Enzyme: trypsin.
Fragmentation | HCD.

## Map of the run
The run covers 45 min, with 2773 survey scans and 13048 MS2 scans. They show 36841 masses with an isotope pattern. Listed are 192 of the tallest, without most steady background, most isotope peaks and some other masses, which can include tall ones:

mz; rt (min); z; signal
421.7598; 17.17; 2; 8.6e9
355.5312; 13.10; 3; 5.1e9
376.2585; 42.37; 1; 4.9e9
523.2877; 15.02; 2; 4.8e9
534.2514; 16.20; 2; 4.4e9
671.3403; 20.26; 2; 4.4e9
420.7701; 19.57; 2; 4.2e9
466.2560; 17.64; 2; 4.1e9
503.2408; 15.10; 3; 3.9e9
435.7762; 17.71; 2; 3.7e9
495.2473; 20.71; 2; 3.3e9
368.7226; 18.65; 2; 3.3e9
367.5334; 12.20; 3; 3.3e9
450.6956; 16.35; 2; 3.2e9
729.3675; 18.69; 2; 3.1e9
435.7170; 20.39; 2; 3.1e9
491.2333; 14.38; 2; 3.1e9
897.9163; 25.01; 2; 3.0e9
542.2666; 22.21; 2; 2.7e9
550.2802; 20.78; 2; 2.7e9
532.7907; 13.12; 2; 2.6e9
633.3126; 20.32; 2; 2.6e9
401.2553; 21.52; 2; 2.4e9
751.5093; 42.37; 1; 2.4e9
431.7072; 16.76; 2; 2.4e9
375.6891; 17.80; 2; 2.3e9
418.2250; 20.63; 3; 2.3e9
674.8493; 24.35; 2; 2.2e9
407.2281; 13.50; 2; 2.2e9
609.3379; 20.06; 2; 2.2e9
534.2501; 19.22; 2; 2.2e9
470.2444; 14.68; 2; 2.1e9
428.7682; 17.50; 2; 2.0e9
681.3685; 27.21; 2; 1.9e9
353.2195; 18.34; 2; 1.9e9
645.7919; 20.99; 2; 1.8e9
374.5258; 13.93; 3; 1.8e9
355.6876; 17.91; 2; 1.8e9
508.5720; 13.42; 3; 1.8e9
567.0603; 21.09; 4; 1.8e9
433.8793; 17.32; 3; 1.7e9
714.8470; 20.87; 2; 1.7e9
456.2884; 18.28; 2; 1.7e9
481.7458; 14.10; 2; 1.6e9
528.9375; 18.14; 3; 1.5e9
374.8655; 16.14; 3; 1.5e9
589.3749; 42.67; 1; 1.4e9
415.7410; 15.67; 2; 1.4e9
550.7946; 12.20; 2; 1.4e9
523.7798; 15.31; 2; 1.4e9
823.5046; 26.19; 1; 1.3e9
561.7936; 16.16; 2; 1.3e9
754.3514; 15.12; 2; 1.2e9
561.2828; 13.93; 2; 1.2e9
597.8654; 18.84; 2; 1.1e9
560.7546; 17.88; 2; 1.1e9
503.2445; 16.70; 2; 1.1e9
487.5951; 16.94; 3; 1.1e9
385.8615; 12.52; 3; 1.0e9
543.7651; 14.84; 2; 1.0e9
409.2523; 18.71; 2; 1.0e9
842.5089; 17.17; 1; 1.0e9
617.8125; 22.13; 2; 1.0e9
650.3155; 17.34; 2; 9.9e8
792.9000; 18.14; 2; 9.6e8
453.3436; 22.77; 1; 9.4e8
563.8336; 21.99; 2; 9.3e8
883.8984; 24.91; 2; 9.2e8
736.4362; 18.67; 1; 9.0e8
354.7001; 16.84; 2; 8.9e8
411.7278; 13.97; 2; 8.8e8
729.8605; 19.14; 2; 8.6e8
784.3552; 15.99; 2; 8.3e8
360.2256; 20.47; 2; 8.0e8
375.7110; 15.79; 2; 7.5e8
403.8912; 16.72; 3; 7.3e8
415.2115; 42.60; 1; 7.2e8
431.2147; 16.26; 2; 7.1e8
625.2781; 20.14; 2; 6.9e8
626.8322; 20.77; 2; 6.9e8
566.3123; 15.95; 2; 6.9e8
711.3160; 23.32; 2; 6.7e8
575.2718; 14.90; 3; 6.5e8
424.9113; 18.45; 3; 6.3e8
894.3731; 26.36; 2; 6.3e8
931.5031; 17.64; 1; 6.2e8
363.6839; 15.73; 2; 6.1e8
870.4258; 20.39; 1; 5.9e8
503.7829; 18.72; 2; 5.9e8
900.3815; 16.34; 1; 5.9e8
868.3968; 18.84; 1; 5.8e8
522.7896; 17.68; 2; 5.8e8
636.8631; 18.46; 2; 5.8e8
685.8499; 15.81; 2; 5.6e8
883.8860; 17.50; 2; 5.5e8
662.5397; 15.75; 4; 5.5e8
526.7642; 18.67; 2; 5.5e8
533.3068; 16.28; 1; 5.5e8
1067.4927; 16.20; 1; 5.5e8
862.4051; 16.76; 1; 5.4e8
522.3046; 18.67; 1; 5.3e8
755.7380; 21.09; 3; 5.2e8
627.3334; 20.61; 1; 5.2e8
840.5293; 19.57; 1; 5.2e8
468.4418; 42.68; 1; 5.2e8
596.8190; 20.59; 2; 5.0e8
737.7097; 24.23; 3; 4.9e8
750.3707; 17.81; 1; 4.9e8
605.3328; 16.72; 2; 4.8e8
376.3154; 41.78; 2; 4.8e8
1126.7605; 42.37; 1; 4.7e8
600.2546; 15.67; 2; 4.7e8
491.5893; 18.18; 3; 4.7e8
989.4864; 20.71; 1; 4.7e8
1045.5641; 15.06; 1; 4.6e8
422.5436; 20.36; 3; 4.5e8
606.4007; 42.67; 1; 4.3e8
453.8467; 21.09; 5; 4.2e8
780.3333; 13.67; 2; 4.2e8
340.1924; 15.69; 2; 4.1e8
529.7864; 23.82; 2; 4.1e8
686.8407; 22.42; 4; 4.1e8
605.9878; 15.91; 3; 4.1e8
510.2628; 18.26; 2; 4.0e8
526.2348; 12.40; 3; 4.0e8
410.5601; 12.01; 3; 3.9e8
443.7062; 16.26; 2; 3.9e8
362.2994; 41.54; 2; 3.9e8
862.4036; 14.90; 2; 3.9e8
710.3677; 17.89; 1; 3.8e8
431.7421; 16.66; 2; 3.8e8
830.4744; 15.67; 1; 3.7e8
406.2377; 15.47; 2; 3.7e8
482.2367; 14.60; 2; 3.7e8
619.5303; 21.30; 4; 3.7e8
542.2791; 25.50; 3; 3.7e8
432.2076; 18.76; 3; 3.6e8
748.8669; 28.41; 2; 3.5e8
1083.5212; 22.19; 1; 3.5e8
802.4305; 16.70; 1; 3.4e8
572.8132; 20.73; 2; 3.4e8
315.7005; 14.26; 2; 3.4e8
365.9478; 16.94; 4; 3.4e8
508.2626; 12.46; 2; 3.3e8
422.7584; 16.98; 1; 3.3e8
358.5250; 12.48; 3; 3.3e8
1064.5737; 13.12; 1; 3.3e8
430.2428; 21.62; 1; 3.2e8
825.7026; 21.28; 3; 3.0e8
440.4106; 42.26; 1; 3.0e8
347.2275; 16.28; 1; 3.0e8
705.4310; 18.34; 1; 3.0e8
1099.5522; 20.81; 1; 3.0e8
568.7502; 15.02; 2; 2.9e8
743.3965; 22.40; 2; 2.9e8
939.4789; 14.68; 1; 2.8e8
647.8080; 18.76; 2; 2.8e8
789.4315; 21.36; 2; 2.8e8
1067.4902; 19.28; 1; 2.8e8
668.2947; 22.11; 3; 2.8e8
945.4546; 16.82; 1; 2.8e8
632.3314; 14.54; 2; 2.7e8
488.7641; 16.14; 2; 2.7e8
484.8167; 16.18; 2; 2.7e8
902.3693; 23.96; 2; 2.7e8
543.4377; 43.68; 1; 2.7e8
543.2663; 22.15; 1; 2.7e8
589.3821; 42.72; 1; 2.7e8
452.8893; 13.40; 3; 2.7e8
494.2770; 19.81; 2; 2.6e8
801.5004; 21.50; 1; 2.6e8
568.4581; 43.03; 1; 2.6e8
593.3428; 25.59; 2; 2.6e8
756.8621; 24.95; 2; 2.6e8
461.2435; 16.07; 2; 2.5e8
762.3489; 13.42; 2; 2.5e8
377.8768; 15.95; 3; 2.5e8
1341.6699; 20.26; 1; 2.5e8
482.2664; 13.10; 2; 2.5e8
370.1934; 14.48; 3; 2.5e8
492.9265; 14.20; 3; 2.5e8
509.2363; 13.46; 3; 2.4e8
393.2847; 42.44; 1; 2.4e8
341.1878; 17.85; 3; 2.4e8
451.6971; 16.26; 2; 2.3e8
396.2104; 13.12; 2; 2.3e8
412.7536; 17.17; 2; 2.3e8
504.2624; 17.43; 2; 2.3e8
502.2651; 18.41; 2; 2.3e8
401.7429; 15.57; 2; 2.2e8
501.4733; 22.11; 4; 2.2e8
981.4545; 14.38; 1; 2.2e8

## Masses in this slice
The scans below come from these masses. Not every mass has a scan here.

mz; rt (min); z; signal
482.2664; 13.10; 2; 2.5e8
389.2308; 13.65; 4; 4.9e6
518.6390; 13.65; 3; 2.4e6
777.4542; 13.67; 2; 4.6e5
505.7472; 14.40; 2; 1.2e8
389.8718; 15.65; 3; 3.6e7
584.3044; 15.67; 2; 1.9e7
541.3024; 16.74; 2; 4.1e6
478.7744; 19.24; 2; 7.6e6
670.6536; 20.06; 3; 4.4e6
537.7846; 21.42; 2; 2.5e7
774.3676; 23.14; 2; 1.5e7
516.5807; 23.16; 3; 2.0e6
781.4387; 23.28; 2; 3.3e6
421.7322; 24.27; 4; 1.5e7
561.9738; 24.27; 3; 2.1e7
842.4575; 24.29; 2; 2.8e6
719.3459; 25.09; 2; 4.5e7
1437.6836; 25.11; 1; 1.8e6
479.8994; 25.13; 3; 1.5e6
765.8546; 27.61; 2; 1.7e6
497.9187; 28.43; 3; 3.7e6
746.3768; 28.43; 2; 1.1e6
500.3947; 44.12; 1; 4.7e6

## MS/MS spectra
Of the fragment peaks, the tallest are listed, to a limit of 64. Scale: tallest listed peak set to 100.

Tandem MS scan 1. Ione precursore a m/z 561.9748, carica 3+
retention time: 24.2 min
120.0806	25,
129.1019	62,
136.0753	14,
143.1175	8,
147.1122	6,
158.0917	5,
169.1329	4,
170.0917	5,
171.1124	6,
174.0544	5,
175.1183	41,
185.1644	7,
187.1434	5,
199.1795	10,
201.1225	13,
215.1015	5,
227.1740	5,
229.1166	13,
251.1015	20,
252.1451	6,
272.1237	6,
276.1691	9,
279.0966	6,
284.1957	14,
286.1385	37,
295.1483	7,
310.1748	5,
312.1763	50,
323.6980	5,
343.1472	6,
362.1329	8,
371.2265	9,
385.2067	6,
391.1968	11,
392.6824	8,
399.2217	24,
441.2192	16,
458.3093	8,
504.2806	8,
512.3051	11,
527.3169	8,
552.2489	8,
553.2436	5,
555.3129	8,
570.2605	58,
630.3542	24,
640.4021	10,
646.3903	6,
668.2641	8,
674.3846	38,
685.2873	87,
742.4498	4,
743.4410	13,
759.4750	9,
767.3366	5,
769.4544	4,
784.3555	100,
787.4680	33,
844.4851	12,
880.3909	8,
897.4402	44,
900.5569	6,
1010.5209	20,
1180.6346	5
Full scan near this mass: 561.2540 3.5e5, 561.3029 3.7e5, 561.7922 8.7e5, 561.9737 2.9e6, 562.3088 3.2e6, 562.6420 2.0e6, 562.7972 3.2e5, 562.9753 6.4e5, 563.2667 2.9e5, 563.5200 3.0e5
What each peak is: 120.08 (imm. F), 143.12 (int. LG-CO), 158.09 (y(1)-NH3), 171.11 (int. LG), 175.12 (y(1)), 199.18 (int. LL-CO), 201.12 (int. DL-CO), 215.10 (int. VD), 227.17 (int. LL), 229.12 (int. DL), 276.17 (b(2)), 284.20 (int. LGL), 286.14 (int. DLG), 295.15 (y(2)-NH3), 312.18 (y(2)), 343.15 (y(5)++), 391.20 (b(3)), 392.68 (y(6)++), 399.22 (int. DLGL), 441.22 (y(3)), 504.28 (b(4)), 552.25 (y(4)-H2O), 570.26 (y(4)), 646.39 (a(6)), 668.26 (y(5)-NH3), 674.38 (b(6)), 685.29 (y(5)), 759.48 (a(7)), 767.34 (y(6)-NH3), 769.45 (b(7)-H2O), 784.36 (y(6)), 787.47 (b(7)), 897.44 (y(7)), 900.56 (b(8)), 1010.52 (y(8)), 1180.63 (y(10))
Putative peptide: FKDLGLLIVDEEHR
ID confidence: almost certain

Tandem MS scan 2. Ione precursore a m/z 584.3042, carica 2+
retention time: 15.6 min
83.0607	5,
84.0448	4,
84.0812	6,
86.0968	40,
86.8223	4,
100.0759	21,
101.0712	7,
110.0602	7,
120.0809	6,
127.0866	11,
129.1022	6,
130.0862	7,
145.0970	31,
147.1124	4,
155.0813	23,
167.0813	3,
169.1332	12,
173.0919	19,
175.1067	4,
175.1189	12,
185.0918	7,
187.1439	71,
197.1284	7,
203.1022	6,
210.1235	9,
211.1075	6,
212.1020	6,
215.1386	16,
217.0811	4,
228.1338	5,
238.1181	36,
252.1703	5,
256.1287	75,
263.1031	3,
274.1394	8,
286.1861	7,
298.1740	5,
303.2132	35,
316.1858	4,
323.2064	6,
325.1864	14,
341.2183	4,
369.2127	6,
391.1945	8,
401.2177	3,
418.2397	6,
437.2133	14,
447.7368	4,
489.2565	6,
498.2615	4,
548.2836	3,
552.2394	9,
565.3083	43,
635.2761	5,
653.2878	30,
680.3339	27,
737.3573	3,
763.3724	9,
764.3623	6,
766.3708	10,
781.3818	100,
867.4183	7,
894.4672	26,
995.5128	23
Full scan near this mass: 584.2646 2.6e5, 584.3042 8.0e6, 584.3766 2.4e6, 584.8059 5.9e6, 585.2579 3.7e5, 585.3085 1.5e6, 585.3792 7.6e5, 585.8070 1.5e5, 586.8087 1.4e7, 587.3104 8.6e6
What each peak is: 84.08 (imm. K-NH3), 86.10 (imm. L/I), 120.08 (imm. F), 129.10 (y(1)-H2O), 130.09 (y(1)-NH3), 145.10 (a(2)), 147.11 (y(1)), 155.08 (b(2)-H2O), 173.09 (b(2)), 175.11 (int. TT-CO), 185.09 (int. TT-H2O), 187.14 (int. TI-CO), 197.13 (int. TI-H2O), 203.10 (int. TT), 215.14 (int. TI), 217.08 (int. TD), 256.13 (b(3)-H2O), 263.10 (int. DF), 274.14 (b(3)), 286.19 (y(2)-NH3), 298.17 (int. TTI-H2O), 303.21 (y(2)), 316.19 (int. TTI), 369.21 (b(4)-H2O), 391.19 (y(6)++), 401.22 (y(3)-NH3), 418.24 (y(3)), 447.74 (y(7)++), 489.26 (y(8)-H2O++), 498.26 (y(8)++), 548.28 (y(4)-NH3), 565.31 (y(4)), 680.33 (y(5)), 763.37 (y(6)-H2O), 764.36 (y(6)-NH3), 781.38 (y(6)), 894.47 (y(7)), 995.51 (y(8))
Putative peptide: ATTITDFDRK
ID confidence: almost certain

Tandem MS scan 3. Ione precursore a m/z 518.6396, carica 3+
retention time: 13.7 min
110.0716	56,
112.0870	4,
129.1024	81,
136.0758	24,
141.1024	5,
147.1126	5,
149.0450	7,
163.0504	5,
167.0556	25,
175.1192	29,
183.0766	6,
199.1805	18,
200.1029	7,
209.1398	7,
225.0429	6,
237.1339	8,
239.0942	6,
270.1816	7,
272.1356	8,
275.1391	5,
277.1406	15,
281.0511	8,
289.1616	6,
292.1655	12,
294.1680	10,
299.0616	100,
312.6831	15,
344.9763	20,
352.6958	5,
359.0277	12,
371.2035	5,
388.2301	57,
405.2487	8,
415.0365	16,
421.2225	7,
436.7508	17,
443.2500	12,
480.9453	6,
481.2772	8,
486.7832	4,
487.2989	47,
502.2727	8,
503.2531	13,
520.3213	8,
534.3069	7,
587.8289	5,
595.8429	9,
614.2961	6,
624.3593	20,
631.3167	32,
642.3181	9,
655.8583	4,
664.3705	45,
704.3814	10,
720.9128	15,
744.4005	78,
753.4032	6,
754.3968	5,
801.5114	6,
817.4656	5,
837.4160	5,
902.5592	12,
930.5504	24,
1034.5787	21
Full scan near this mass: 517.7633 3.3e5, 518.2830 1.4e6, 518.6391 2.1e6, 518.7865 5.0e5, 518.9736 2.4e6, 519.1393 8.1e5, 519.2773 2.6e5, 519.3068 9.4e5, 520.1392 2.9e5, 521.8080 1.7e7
What each peak is: 110.07 (imm. H), 112.09 (imm. R-NH3), 175.12 (y(1)), 199.18 (a(2)), 272.14 (y(2)-NH3), 289.16 (y(2)), 312.68 (y(5)++), 371.20 (y(3)-NH3), 388.23 (y(3)), 443.25 (y(11)+++), 480.95 (y(12)+++), 481.28 (y(12)+++ M+1), 487.30 (y(4)), 534.31 (b(9)++), 595.84 (y(10)++), 624.36 (y(5)), 655.86 (y(11)-NH3++), 664.37 (y(11)++), 720.91 (y(12)++), 753.40 (y(6)), 801.51 (b(7)), 902.56 (a(8)), 930.55 (b(8)), 1034.58 (y(9))
Putative peptide: LLHRPLAEHVVNR
ID confidence: almost certain

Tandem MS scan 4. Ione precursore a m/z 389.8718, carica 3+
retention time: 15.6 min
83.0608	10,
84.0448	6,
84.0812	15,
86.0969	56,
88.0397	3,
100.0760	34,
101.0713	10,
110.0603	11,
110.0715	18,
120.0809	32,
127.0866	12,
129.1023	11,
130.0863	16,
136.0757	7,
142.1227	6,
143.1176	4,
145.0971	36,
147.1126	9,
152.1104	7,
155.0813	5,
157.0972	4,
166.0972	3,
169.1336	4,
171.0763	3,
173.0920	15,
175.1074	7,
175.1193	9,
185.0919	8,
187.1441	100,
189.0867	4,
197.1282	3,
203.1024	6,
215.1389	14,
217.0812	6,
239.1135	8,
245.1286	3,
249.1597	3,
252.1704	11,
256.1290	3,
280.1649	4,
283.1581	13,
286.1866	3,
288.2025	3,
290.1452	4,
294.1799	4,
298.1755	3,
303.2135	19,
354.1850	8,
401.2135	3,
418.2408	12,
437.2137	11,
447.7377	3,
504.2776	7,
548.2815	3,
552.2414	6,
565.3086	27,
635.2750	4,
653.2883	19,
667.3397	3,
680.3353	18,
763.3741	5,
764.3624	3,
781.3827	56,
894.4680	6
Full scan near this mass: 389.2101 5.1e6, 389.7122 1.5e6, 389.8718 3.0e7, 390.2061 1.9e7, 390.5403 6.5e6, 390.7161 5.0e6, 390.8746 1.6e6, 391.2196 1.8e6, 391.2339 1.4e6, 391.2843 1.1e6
Same neutral mass as scan 2, in a different charge state and at about the same time. Shared peaks include that scan's y(1), y(2), y(3), y(4), y(5), y(6), y(7) and y(7)++.
What each peak is: 84.08 (imm. K-NH3), 86.10 (imm. L/I), 88.04 (imm. D), 120.08 (imm. F), 129.10 (y(1)-H2O), 130.09 (y(1)-NH3), 145.10 (a(2)), 147.11 (y(1)), 152.11 (y(2)++), 155.08 (b(2)-H2O), 173.09 (b(2)), 175.11 (int. TT-CO), 185.09 (int. TT-H2O), 187.14 (int. TI-CO), 189.09 (int. TD-CO), 197.13 (int. TI-H2O), 203.10 (int. TT), 215.14 (int. TI), 217.08 (int. TD), 256.13 (b(3)-H2O), 283.16 (y(4)++), 286.19 (y(2)-NH3), 303.21 (y(2)), 401.21 (y(3)-NH3), 418.24 (y(3)), 447.74 (y(7)++), 548.28 (y(4)-NH3), 565.31 (y(4)), 680.34 (y(5)), 763.37 (y(6)-H2O), 764.36 (y(6)-NH3), 781.38 (y(6)), 894.47 (y(7))
Putative peptide: ATTITDFDRK
ID confidence: almost certain

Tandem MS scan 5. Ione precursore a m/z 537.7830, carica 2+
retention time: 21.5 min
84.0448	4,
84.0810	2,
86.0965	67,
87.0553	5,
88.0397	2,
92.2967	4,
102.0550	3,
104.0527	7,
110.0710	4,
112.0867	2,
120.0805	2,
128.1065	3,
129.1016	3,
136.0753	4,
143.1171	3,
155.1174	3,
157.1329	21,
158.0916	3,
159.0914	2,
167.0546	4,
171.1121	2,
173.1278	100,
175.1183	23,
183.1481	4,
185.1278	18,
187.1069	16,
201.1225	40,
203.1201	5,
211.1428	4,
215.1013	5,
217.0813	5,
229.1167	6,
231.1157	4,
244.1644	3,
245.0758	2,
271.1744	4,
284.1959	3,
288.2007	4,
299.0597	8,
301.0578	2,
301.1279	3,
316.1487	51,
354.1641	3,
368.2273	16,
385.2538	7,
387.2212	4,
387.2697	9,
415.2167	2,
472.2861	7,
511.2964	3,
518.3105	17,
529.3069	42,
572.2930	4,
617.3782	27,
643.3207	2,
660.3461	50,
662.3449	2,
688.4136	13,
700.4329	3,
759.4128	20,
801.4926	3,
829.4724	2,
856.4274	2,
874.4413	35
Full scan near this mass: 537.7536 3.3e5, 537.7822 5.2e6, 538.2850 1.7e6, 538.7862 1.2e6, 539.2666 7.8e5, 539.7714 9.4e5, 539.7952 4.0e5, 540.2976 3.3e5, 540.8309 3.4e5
What each peak is: 86.10 (imm. L/I), 88.04 (imm. D), 104.05 (imm. M), 112.09 (imm. R-NH3), 158.09 (y(1)-NH3), 173.13 (a(2)), 175.12 (y(1)), 183.15 (int. PI-CO), 187.11 (int. DV-CO), 201.12 (b(2)), 203.12 (int. VM-CO), 211.14 (int. PI), 215.10 (int. DV), 229.12 (int. LD), 231.12 (int. VM), 271.17 (y(2)-NH3), 288.20 (y(2)), 316.15 (b(3)), 368.23 (y(3)-NH3), 385.25 (y(3)), 387.22 (a(4)), 415.22 (b(4)), 472.29 (y(4)), 511.30 (y(5)-H2O), 529.31 (y(5)), 643.32 (y(6)-NH3), 660.35 (y(6)), 759.41 (y(7)), 856.43 (y(8)-H2O), 874.44 (y(8))
Putative peptide: SLDVMGSPIR
ID confidence: almost certain

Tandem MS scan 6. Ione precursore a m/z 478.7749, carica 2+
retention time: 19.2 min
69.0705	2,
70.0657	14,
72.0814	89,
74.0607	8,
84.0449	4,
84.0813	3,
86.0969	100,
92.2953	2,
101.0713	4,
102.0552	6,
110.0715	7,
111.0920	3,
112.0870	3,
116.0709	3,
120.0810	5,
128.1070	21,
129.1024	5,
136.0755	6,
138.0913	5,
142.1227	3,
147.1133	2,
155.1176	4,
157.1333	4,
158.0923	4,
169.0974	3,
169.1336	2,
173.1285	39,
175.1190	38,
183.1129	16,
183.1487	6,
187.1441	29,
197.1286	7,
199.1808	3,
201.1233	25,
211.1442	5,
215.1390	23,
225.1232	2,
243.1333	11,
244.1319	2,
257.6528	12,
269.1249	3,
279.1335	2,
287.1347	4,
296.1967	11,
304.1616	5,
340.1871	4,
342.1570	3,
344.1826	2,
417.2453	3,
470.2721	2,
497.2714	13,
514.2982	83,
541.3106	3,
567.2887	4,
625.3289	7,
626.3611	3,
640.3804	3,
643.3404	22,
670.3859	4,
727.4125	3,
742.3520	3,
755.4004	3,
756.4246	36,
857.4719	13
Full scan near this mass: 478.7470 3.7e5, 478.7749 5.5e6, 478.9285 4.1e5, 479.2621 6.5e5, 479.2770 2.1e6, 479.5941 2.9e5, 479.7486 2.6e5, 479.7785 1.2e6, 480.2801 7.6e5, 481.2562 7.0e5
What each peak is: 70.07 (imm. P), 72.08 (imm. V), 74.06 (imm. T), 84.04 (imm. E-H2O), 86.10 (imm. L/I), 102.06 (imm. E), 112.09 (imm. R-NH3), 158.09 (y(1)-NH3), 173.13 (a(2)), 175.12 (y(1)), 183.11 (b(2)-H2O), 183.15 (int. PL-CO), 187.14 (int. TL-CO), 197.13 (int. TL-H2O), 201.12 (b(2)), 211.14 (int. PL), 215.14 (int. TL), 225.12 (int. LE-H2O), 243.13 (int. LE), 257.65 (y(4)++), 287.13 (y(2)-NH3), 296.20 (b(3)-H2O), 304.16 (y(2)), 340.19 (int. LEP), 344.18 (int. TLE), 417.25 (y(3)), 497.27 (y(4)-NH3), 514.30 (y(4)), 625.33 (y(5)-H2O), 643.34 (y(5)), 756.42 (y(6)), 857.47 (y(7))
Putative peptide: VTLEPLER
ID confidence: almost certain

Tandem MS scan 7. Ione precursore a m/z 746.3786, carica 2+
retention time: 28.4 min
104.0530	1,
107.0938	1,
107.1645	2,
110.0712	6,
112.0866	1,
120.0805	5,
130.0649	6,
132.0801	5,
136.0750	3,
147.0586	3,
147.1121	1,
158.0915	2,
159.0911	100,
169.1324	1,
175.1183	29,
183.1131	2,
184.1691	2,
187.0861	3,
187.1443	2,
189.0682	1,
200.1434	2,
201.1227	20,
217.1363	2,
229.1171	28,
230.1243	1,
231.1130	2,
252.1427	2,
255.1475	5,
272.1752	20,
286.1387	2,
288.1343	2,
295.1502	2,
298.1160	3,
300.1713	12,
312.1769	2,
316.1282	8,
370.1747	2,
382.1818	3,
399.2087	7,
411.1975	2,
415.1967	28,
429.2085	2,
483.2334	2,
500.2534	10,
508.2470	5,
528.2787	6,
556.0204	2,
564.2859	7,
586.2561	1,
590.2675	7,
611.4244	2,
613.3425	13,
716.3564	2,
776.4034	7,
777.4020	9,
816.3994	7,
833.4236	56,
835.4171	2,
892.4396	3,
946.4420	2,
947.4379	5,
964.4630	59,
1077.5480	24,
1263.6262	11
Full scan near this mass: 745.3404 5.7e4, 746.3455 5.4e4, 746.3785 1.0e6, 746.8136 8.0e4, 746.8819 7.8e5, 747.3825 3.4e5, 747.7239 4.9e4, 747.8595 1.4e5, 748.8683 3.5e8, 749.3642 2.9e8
What each peak is: 104.05 (imm. M), 110.07 (imm. H), 112.09 (imm. R-NH3), 136.08 (imm. Y), 158.09 (y(1)-NH3), 159.09 (imm. W), 175.12 (y(1)), 189.07 (int. MG), 201.12 (a(2)), 229.12 (b(2)), 272.18 (int. WL-CO), 288.13 (int. EW-CO), 295.15 (y(2)-NH3), 298.12 (int. EW-H2O), 300.17 (int. WL), 312.18 (y(2)), 316.13 (int. EW), 382.18 (y(3)-NH3), 399.21 (y(3)), 415.20 (b(3)), 429.21 (int. EWL), 483.23 (y(4)-NH3), 500.25 (y(4)), 528.28 (b(4)), 613.34 (y(5)), 776.40 (y(6)), 816.40 (y(7)-NH3), 833.42 (y(7)), 947.44 (y(8)-NH3), 964.46 (y(8)), 1077.55 (y(9)), 1263.63 (y(10))
Putative peptide: VEWLMGYLTSHR
ID confidence: highly likely

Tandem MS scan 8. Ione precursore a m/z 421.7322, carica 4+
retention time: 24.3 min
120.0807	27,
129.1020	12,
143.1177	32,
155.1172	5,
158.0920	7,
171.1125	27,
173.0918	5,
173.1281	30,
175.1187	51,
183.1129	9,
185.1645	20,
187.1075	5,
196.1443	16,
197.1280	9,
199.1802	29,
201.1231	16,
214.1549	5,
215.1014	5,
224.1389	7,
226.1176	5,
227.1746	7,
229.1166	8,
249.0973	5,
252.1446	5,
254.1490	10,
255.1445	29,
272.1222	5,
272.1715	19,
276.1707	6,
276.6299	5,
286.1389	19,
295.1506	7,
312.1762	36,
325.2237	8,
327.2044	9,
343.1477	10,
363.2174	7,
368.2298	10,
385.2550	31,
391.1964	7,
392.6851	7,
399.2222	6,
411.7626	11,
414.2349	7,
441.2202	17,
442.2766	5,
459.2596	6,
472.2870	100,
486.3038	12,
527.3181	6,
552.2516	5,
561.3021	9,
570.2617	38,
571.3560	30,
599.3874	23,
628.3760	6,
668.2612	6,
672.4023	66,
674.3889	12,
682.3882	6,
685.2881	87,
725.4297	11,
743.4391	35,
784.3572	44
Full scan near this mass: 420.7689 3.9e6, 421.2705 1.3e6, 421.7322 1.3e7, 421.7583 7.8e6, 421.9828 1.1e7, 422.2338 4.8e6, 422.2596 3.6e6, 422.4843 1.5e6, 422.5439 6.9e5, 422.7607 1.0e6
The same neutral mass as scan 1, in a different charge state and at about the same time. The peaks in common include that scan's y(1), y(2), y(3), y(4), y(5), y(5)++, y(6) and y(6)++.
What each peak is: 120.08 (imm. F), 158.09 (y(1)-NH3), 175.12 (y(1)), 276.17 (b(2)), 276.63 (y(4)-H2O++), 286.14 (int. DLG), 295.15 (y(2)-NH3), 312.18 (y(2)), 343.15 (y(5)++), 391.20 (b(3)), 392.69 (y(6)++), 399.22 (int. DLGL), 414.23 (int. KDLG), 441.22 (y(3)), 552.25 (y(4)-H2O), 561.30 (b(5)), 570.26 (y(4)), 668.26 (y(5)-NH3), 674.39 (b(6)), 685.29 (y(5)), 784.36 (y(6))
Putative peptide: FKDLGLLIVDEEHR
ID confidence: almost certain
Probable second peptide in the scan: VATVSLPR, charge 2, m/z 421.76; its peaks: 171.11 (b(2)), 272.17 (y(2)), 385.26 (y(3)), 472.29 (y(4)), 571.36 (y(5)), 672.40 (y(6)), 743.44 (y(7))

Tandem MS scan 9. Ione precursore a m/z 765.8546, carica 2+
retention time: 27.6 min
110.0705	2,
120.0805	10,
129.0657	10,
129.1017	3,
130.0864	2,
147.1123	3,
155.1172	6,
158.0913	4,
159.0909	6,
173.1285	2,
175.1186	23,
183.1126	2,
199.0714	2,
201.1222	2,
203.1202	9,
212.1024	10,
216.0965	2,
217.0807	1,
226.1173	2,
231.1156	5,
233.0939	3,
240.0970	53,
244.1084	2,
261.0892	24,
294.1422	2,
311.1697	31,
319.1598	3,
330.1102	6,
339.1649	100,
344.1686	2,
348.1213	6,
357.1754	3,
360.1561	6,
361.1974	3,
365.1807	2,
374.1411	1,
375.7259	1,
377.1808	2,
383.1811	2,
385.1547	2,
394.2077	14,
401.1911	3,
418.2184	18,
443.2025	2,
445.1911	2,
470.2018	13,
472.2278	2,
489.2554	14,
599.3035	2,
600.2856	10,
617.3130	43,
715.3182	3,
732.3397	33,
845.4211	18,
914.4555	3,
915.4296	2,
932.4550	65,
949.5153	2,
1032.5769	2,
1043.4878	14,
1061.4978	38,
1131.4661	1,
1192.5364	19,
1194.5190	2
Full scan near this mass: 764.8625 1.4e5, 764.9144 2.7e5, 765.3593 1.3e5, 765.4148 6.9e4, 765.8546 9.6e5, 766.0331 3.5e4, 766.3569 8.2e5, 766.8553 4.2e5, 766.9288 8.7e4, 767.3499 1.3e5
What each peak is: 129.07 (int. AG), 158.09 (y(1)-NH3), 159.09 (imm. W), 173.13 (int. SL-CO), 175.12 (y(1)), 183.11 (int. SL-H2O), 199.07 (int. ES-H2O), 201.12 (int. SL), 203.12 (int. VM-CO), 212.10 (a(2)), 217.08 (int. ES), 231.12 (int. VM), 233.09 (int. ME-CO), 240.10 (b(2)), 244.11 (int. GW), 261.09 (int. ME), 311.17 (a(3)), 330.11 (int. MES-H2O), 339.16 (b(3)), 344.17 (y(2)-NH3), 348.12 (int. MES), 357.18 (int. LDQ), 360.16 (int. VME), 361.20 (y(2)), 401.19 (y(3)-NH3), 418.22 (y(3)), 443.20 (int. QAGW), 445.19 (int. ESLD), 470.20 (b(4)), 472.23 (y(4)-NH3), 489.26 (y(4)), 600.29 (y(5)-NH3), 617.31 (y(5)), 715.32 (y(6)-NH3), 732.34 (y(6)), 845.42 (y(7)), 915.43 (y(8)-NH3), 932.46 (y(8)), 1043.49 (y(9)-H2O), 1061.50 (y(9)), 1192.54 (y(10))
Putative peptide: [Gln->pyro-Glu]-QQVMESLDQAGWR
ID confidence: almost certain

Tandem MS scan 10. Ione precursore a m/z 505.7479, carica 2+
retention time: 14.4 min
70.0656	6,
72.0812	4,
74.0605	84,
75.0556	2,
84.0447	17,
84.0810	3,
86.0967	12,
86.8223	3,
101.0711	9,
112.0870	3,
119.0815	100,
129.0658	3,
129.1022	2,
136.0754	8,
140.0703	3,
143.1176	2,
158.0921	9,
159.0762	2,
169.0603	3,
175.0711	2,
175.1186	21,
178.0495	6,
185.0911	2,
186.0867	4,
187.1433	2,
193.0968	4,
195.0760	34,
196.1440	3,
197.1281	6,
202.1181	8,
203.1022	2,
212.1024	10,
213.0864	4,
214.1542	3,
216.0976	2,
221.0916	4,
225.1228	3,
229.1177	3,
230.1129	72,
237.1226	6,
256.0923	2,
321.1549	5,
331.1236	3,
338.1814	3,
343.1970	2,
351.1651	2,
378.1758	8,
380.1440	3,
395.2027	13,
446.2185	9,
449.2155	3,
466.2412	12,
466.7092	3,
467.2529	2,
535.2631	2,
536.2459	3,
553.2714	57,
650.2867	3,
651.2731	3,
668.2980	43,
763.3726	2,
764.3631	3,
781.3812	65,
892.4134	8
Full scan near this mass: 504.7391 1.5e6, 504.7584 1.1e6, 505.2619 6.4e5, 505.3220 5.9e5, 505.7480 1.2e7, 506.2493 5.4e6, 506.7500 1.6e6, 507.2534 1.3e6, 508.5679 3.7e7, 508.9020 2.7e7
What each peak is: 74.06 (a(1)), 84.04 (imm. Q-NH3), 86.10 (imm. L/I), 101.07 (imm. Q), 112.09 (imm. R-NH3), 129.07 (int. AG), 136.08 (imm. Y), 158.09 (y(1)-NH3), 159.08 (int. SA), 175.12 (y(1)), 193.10 (int. GY-CO), 202.12 (a(2)), 212.10 (b(2)-H2O), 213.09 (b(2)-NH3), 216.10 (int. SAG), 221.09 (int. GY), 229.12 (int. LD), 230.11 (b(2)), 321.15 (y(2)-NH3), 331.12 (int. DSAG), 338.18 (y(2)), 343.20 (b(3)), 378.18 (y(3)-NH3), 395.20 (y(3)), 446.22 (y(8)-H2O++), 449.22 (y(4)-NH3), 466.24 (y(4)), 535.26 (y(5)-H2O), 536.25 (y(5)-NH3), 553.27 (y(5)), 650.29 (y(6)-H2O), 651.27 (y(6)-NH3), 668.30 (y(6)), 763.37 (y(7)-H2O), 781.38 (y(7)), 892.41 (y(8)-NH3)
Putative peptide: TQLDSAGYR
ID confidence: almost certain

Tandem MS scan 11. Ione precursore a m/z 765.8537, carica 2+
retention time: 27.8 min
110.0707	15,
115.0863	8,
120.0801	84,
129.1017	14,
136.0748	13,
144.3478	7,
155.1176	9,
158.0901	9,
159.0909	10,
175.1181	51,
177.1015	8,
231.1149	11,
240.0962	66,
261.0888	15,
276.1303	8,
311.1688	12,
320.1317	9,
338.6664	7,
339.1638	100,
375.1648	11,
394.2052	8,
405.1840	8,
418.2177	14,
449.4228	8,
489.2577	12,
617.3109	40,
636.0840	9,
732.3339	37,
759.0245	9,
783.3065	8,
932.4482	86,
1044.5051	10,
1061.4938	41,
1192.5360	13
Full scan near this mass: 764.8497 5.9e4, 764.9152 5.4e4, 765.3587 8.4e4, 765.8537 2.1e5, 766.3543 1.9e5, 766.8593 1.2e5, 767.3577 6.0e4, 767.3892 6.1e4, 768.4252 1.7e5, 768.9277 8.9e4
Same precursor as scan 9 and at about the same time. The peaks in common include scan 9's y(1), y(3), y(4), y(5), y(6), y(8), y(9) and y(10).
What each peak is: 158.09 (y(1)-NH3), 159.09 (imm. W), 175.12 (y(1)), 231.11 (int. VM), 240.10 (b(2)), 261.09 (int. ME), 311.17 (a(3)), 339.16 (b(3)), 418.22 (y(3)), 489.26 (y(4)), 617.31 (y(5)), 732.33 (y(6)), 932.45 (y(8)), 1061.49 (y(9)), 1192.54 (y(10))
Putative peptide: [Gln->pyro-Glu]-QQVMESLDQAGWR
ID confidence: almost certain

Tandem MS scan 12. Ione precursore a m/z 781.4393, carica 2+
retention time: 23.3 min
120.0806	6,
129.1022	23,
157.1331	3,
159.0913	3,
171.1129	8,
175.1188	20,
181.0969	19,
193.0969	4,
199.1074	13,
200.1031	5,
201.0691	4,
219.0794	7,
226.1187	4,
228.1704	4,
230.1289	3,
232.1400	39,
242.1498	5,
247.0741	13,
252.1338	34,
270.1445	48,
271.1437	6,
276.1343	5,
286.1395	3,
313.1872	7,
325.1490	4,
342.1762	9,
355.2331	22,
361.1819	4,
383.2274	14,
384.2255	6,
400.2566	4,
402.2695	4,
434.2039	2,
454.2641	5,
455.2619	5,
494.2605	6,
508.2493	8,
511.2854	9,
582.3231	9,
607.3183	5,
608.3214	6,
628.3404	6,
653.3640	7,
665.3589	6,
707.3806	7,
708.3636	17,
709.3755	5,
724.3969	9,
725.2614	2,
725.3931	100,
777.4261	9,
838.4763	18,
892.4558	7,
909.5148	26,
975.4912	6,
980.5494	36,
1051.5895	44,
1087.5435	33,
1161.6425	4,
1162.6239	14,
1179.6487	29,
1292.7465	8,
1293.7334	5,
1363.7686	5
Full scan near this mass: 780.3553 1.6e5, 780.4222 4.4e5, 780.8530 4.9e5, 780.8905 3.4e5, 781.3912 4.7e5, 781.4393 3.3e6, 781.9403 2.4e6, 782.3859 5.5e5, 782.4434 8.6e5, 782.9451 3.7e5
What each peak is: 171.11 (a(2)), 175.12 (y(1)), 181.10 (b(2)-H2O), 199.11 (b(2)), 200.10 (int. QA), 232.14 (y(2)), 242.15 (a(3)), 252.13 (b(3)-H2O), 270.14 (b(3)), 286.14 (int. LDG), 313.19 (int. AIQ), 342.18 (int. QAAA), 355.23 (a(4)), 383.23 (b(4)), 384.23 (int. AIQA), 455.26 (y(9)++), 494.26 (b(5)-NH3), 511.29 (b(5)), 582.32 (b(6)), 628.34 (y(6)), 653.36 (b(7)), 708.36 (y(7)-NH3), 724.40 (b(8)), 725.39 (y(7)), 838.48 (y(8)), 909.51 (y(9)), 980.55 (y(10)), 1051.59 (y(11)), 1161.64 (y(12)-H2O), 1162.62 (y(12)-NH3), 1179.65 (y(12)), 1363.77 (y(14))
Putative peptide: PTAIQAAAIPPALDGR
ID confidence: almost certain

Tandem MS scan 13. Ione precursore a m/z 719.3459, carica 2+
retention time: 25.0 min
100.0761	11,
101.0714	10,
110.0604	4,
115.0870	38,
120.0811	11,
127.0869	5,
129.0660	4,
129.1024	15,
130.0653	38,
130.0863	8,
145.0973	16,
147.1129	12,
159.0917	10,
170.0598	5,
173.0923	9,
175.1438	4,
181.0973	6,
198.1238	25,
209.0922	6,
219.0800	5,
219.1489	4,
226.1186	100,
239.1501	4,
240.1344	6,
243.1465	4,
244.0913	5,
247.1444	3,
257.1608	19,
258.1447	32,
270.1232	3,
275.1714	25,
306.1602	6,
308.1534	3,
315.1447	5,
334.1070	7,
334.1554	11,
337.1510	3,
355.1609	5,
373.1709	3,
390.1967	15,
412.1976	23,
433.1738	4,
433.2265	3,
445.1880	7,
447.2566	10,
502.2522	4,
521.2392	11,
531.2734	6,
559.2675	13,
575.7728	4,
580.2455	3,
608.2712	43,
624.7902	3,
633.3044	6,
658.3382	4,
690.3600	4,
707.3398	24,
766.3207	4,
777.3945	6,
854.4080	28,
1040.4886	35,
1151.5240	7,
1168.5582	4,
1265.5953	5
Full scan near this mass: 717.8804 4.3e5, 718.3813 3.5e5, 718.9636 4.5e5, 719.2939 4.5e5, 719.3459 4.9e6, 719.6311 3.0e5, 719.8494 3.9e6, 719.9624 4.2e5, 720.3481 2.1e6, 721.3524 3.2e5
What each peak is: 101.07 (imm. Q), 120.08 (imm. F), 129.10 (y(1)-H2O), 130.09 (y(1)-NH3), 145.10 (a(2)), 147.11 (y(1)), 159.09 (imm. W), 173.09 (b(2)), 198.12 (int. PQ-CO), 219.08 (int. SM), 219.15 (int. FV-CO), 226.12 (int. PQ), 244.09 (int. DQ), 247.14 (int. FV), 257.16 (y(2)-H2O), 258.14 (y(2)-NH3), 275.17 (y(2)), 306.16 (int. WF-CO), 315.14 (int. QW), 334.11 (int. SMD), 334.16 (int. WF), 373.17 (y(3)-NH3), 390.20 (y(3)), 412.20 (int. PQW), 433.17 (int. VSMD), 433.23 (int. WFV), 521.24 (y(4)), 559.27 (int. PQWF), 575.77 (y(9)-H2O++), 608.27 (y(5)), 624.79 (y(10)-NH3++), 633.30 (y(10)++), 658.34 (int. PQWFV), 707.34 (y(6)), 854.41 (y(7)), 1040.49 (y(8)), 1151.52 (y(9)-NH3), 1265.60 (y(10))
Putative peptide: ATPQWFVSMDQK
ID confidence: almost certain

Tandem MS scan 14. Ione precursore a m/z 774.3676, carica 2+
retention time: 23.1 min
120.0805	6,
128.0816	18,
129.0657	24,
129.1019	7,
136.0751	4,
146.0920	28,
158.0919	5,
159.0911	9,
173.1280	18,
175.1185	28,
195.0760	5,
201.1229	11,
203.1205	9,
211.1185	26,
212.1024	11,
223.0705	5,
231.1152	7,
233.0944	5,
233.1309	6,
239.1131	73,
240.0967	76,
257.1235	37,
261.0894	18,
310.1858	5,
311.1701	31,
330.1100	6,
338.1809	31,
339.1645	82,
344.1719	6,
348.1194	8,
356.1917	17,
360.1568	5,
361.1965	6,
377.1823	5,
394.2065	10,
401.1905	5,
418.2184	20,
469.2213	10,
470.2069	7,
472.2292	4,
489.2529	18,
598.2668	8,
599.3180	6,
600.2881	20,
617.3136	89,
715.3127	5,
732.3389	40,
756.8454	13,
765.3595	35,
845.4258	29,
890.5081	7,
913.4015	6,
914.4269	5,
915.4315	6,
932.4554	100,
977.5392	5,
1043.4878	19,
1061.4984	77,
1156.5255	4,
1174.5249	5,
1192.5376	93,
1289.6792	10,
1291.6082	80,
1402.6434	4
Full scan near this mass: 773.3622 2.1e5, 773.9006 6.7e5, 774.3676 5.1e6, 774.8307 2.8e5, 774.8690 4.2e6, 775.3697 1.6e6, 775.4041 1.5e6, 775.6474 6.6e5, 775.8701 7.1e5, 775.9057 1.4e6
Compared with scan 9, the neutral mass is about 17.03 Da heavier. The peaks in common include that scan's y(3), y(4), y(5), y(6), y(7), y(8), y(9) and y(10). Moved by the same mass: that scan's b(2) to 257.12, b(3) to 356.19.
What each peak is: 129.07 (int. AG), 158.09 (y(1)-NH3), 159.09 (imm. W), 173.13 (int. SL-CO), 175.12 (y(1)), 201.12 (int. SL), 203.12 (int. VM-CO), 231.12 (int. VM), 233.09 (int. ME-CO), 239.11 (b(2)-H2O), 240.10 (b(2)-NH3), 257.12 (b(2)), 261.09 (int. ME), 330.11 (int. MES-H2O), 338.18 (b(3)-H2O), 339.16 (b(3)-NH3), 344.17 (y(2)-NH3), 348.12 (int. MES), 356.19 (b(3)), 360.16 (int. VME), 361.20 (y(2)), 401.19 (y(3)-NH3), 418.22 (y(3)), 469.22 (b(4)-H2O), 470.21 (b(4)-NH3), 472.23 (y(4)-NH3), 489.25 (y(4)), 598.27 (b(5)-H2O), 600.29 (y(5)-NH3), 617.31 (y(5)), 715.31 (y(6)-NH3), 732.34 (y(6)), 765.36 (p-H2O++), 845.43 (y(7)), 913.40 (b(8)-H2O), 915.43 (y(8)-NH3), 932.46 (y(8)), 1043.49 (y(9)-H2O), 1061.50 (y(9)), 1174.52 (y(10)-H2O), 1192.54 (y(10)), 1291.61 (y(11)), 1402.64 (y(12)-NH3)
Putative peptide: QQVMESLDQAGWR
ID confidence: almost certain

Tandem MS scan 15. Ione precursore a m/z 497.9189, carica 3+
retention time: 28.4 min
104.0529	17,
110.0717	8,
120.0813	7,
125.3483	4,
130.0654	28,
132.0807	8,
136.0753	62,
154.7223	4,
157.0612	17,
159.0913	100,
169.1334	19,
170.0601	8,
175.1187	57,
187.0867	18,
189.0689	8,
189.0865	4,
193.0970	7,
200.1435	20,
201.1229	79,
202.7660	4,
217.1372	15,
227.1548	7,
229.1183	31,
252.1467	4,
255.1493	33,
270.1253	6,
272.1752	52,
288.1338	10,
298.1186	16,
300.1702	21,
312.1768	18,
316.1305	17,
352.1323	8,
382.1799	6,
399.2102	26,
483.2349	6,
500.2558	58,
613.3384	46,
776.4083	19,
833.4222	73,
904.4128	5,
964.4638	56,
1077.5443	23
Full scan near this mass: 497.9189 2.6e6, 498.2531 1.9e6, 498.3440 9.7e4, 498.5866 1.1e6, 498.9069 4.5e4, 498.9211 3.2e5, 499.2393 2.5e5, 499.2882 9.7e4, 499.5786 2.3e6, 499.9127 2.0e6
Same neutral mass as scan 7, at another charge and at about the same time. Recurring here: that scan's y(2), y(3), y(4), y(5), y(6), y(7), y(8) and y(9).
What each peak is: 104.05 (imm. M), 110.07 (imm. H), 136.08 (imm. Y), 159.09 (imm. W), 175.12 (y(1)), 189.07 (int. MG), 189.09 (int. TS), 201.12 (a(2)), 229.12 (b(2)), 272.18 (int. WL-CO), 288.13 (int. EW-CO), 298.12 (int. EW-H2O), 300.17 (int. WL), 312.18 (y(2)), 316.13 (int. EW), 352.13 (int. MGY), 382.18 (y(3)-NH3), 399.21 (y(3)), 483.23 (y(4)-NH3), 500.26 (y(4)), 613.34 (y(5)), 776.41 (y(6)), 833.42 (y(7)), 964.46 (y(8)), 1077.54 (y(9))
Putative peptide: VEWLMGYLTSHR
ID confidence: almost certain

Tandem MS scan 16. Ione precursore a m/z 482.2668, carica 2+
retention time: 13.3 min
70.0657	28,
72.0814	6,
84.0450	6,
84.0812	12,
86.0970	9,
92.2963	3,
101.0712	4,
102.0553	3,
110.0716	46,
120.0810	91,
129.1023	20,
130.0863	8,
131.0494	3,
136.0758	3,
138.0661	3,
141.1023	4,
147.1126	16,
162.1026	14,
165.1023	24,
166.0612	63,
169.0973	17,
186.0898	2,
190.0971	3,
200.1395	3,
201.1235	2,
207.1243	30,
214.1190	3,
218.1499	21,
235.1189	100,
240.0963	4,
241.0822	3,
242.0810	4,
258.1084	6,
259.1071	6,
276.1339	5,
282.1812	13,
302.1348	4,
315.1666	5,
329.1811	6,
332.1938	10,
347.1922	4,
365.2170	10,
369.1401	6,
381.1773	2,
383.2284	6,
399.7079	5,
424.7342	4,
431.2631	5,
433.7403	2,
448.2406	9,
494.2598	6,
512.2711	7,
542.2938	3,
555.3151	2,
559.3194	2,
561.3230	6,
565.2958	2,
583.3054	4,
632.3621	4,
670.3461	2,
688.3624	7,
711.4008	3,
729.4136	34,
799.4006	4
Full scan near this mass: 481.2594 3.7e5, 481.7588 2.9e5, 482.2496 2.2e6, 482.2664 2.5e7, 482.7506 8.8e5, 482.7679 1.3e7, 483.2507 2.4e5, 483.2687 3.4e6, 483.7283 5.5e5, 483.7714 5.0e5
What each peak is: 70.07 (imm. P), 84.05 (imm. E-H2O), 84.08 (imm. K-NH3), 86.10 (imm. L/I), 102.06 (imm. E), 110.07 (imm. H), 129.10 (y(1)-H2O), 130.09 (y(1)-NH3), 141.10 (int. PA-CO), 147.11 (y(1)), 169.10 (int. PA), 200.14 (y(2)-H2O), 201.12 (y(2)-NH3), 207.12 (a(2)), 218.15 (y(2)), 235.12 (b(2)), 282.18 (int. PAL), 302.13 (int. TEA), 329.18 (y(3)-H2O), 347.19 (y(3)), 383.23 (int. PALT), 424.73 (y(8)-H2O++), 433.74 (y(8)++), 448.24 (y(4)), 512.27 (int. PALTE), 561.32 (y(5)), 583.31 (int. PALTEA), 632.36 (y(6)), 711.40 (y(7)-H2O), 729.41 (y(7))
Putative peptide: PHPALTEAK
ID confidence: almost certain

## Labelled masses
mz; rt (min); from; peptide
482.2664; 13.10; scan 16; PHPALTEAK
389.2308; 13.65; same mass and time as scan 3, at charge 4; LLHRPLAEHVVNR
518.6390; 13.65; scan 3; LLHRPLAEHVVNR
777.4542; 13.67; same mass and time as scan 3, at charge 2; LLHRPLAEHVVNR
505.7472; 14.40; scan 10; TQLDSAGYR
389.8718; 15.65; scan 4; ATTITDFDRK
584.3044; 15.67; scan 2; ATTITDFDRK
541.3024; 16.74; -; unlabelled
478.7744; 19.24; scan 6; VTLEPLER
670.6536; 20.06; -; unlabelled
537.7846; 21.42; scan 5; SLDVMGSPIR
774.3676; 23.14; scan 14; QQVMESLDQAGWR
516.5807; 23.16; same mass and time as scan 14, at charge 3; QQVMESLDQAGWR
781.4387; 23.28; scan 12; PTAIQAAAIPPALDGR
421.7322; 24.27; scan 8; FKDLGLLIVDEEHR
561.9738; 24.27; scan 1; FKDLGLLIVDEEHR
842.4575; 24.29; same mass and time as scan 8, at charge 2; FKDLGLLIVDEEHR
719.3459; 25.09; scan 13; ATPQWFVSMDQK
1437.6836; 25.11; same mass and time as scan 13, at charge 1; ATPQWFVSMDQK
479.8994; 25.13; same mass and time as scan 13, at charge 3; ATPQWFVSMDQK
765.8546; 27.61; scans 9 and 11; [Gln->pyro-Glu]-QQVMESLDQAGWR
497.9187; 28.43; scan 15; VEWLMGYLTSHR
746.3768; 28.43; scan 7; VEWLMGYLTSHR
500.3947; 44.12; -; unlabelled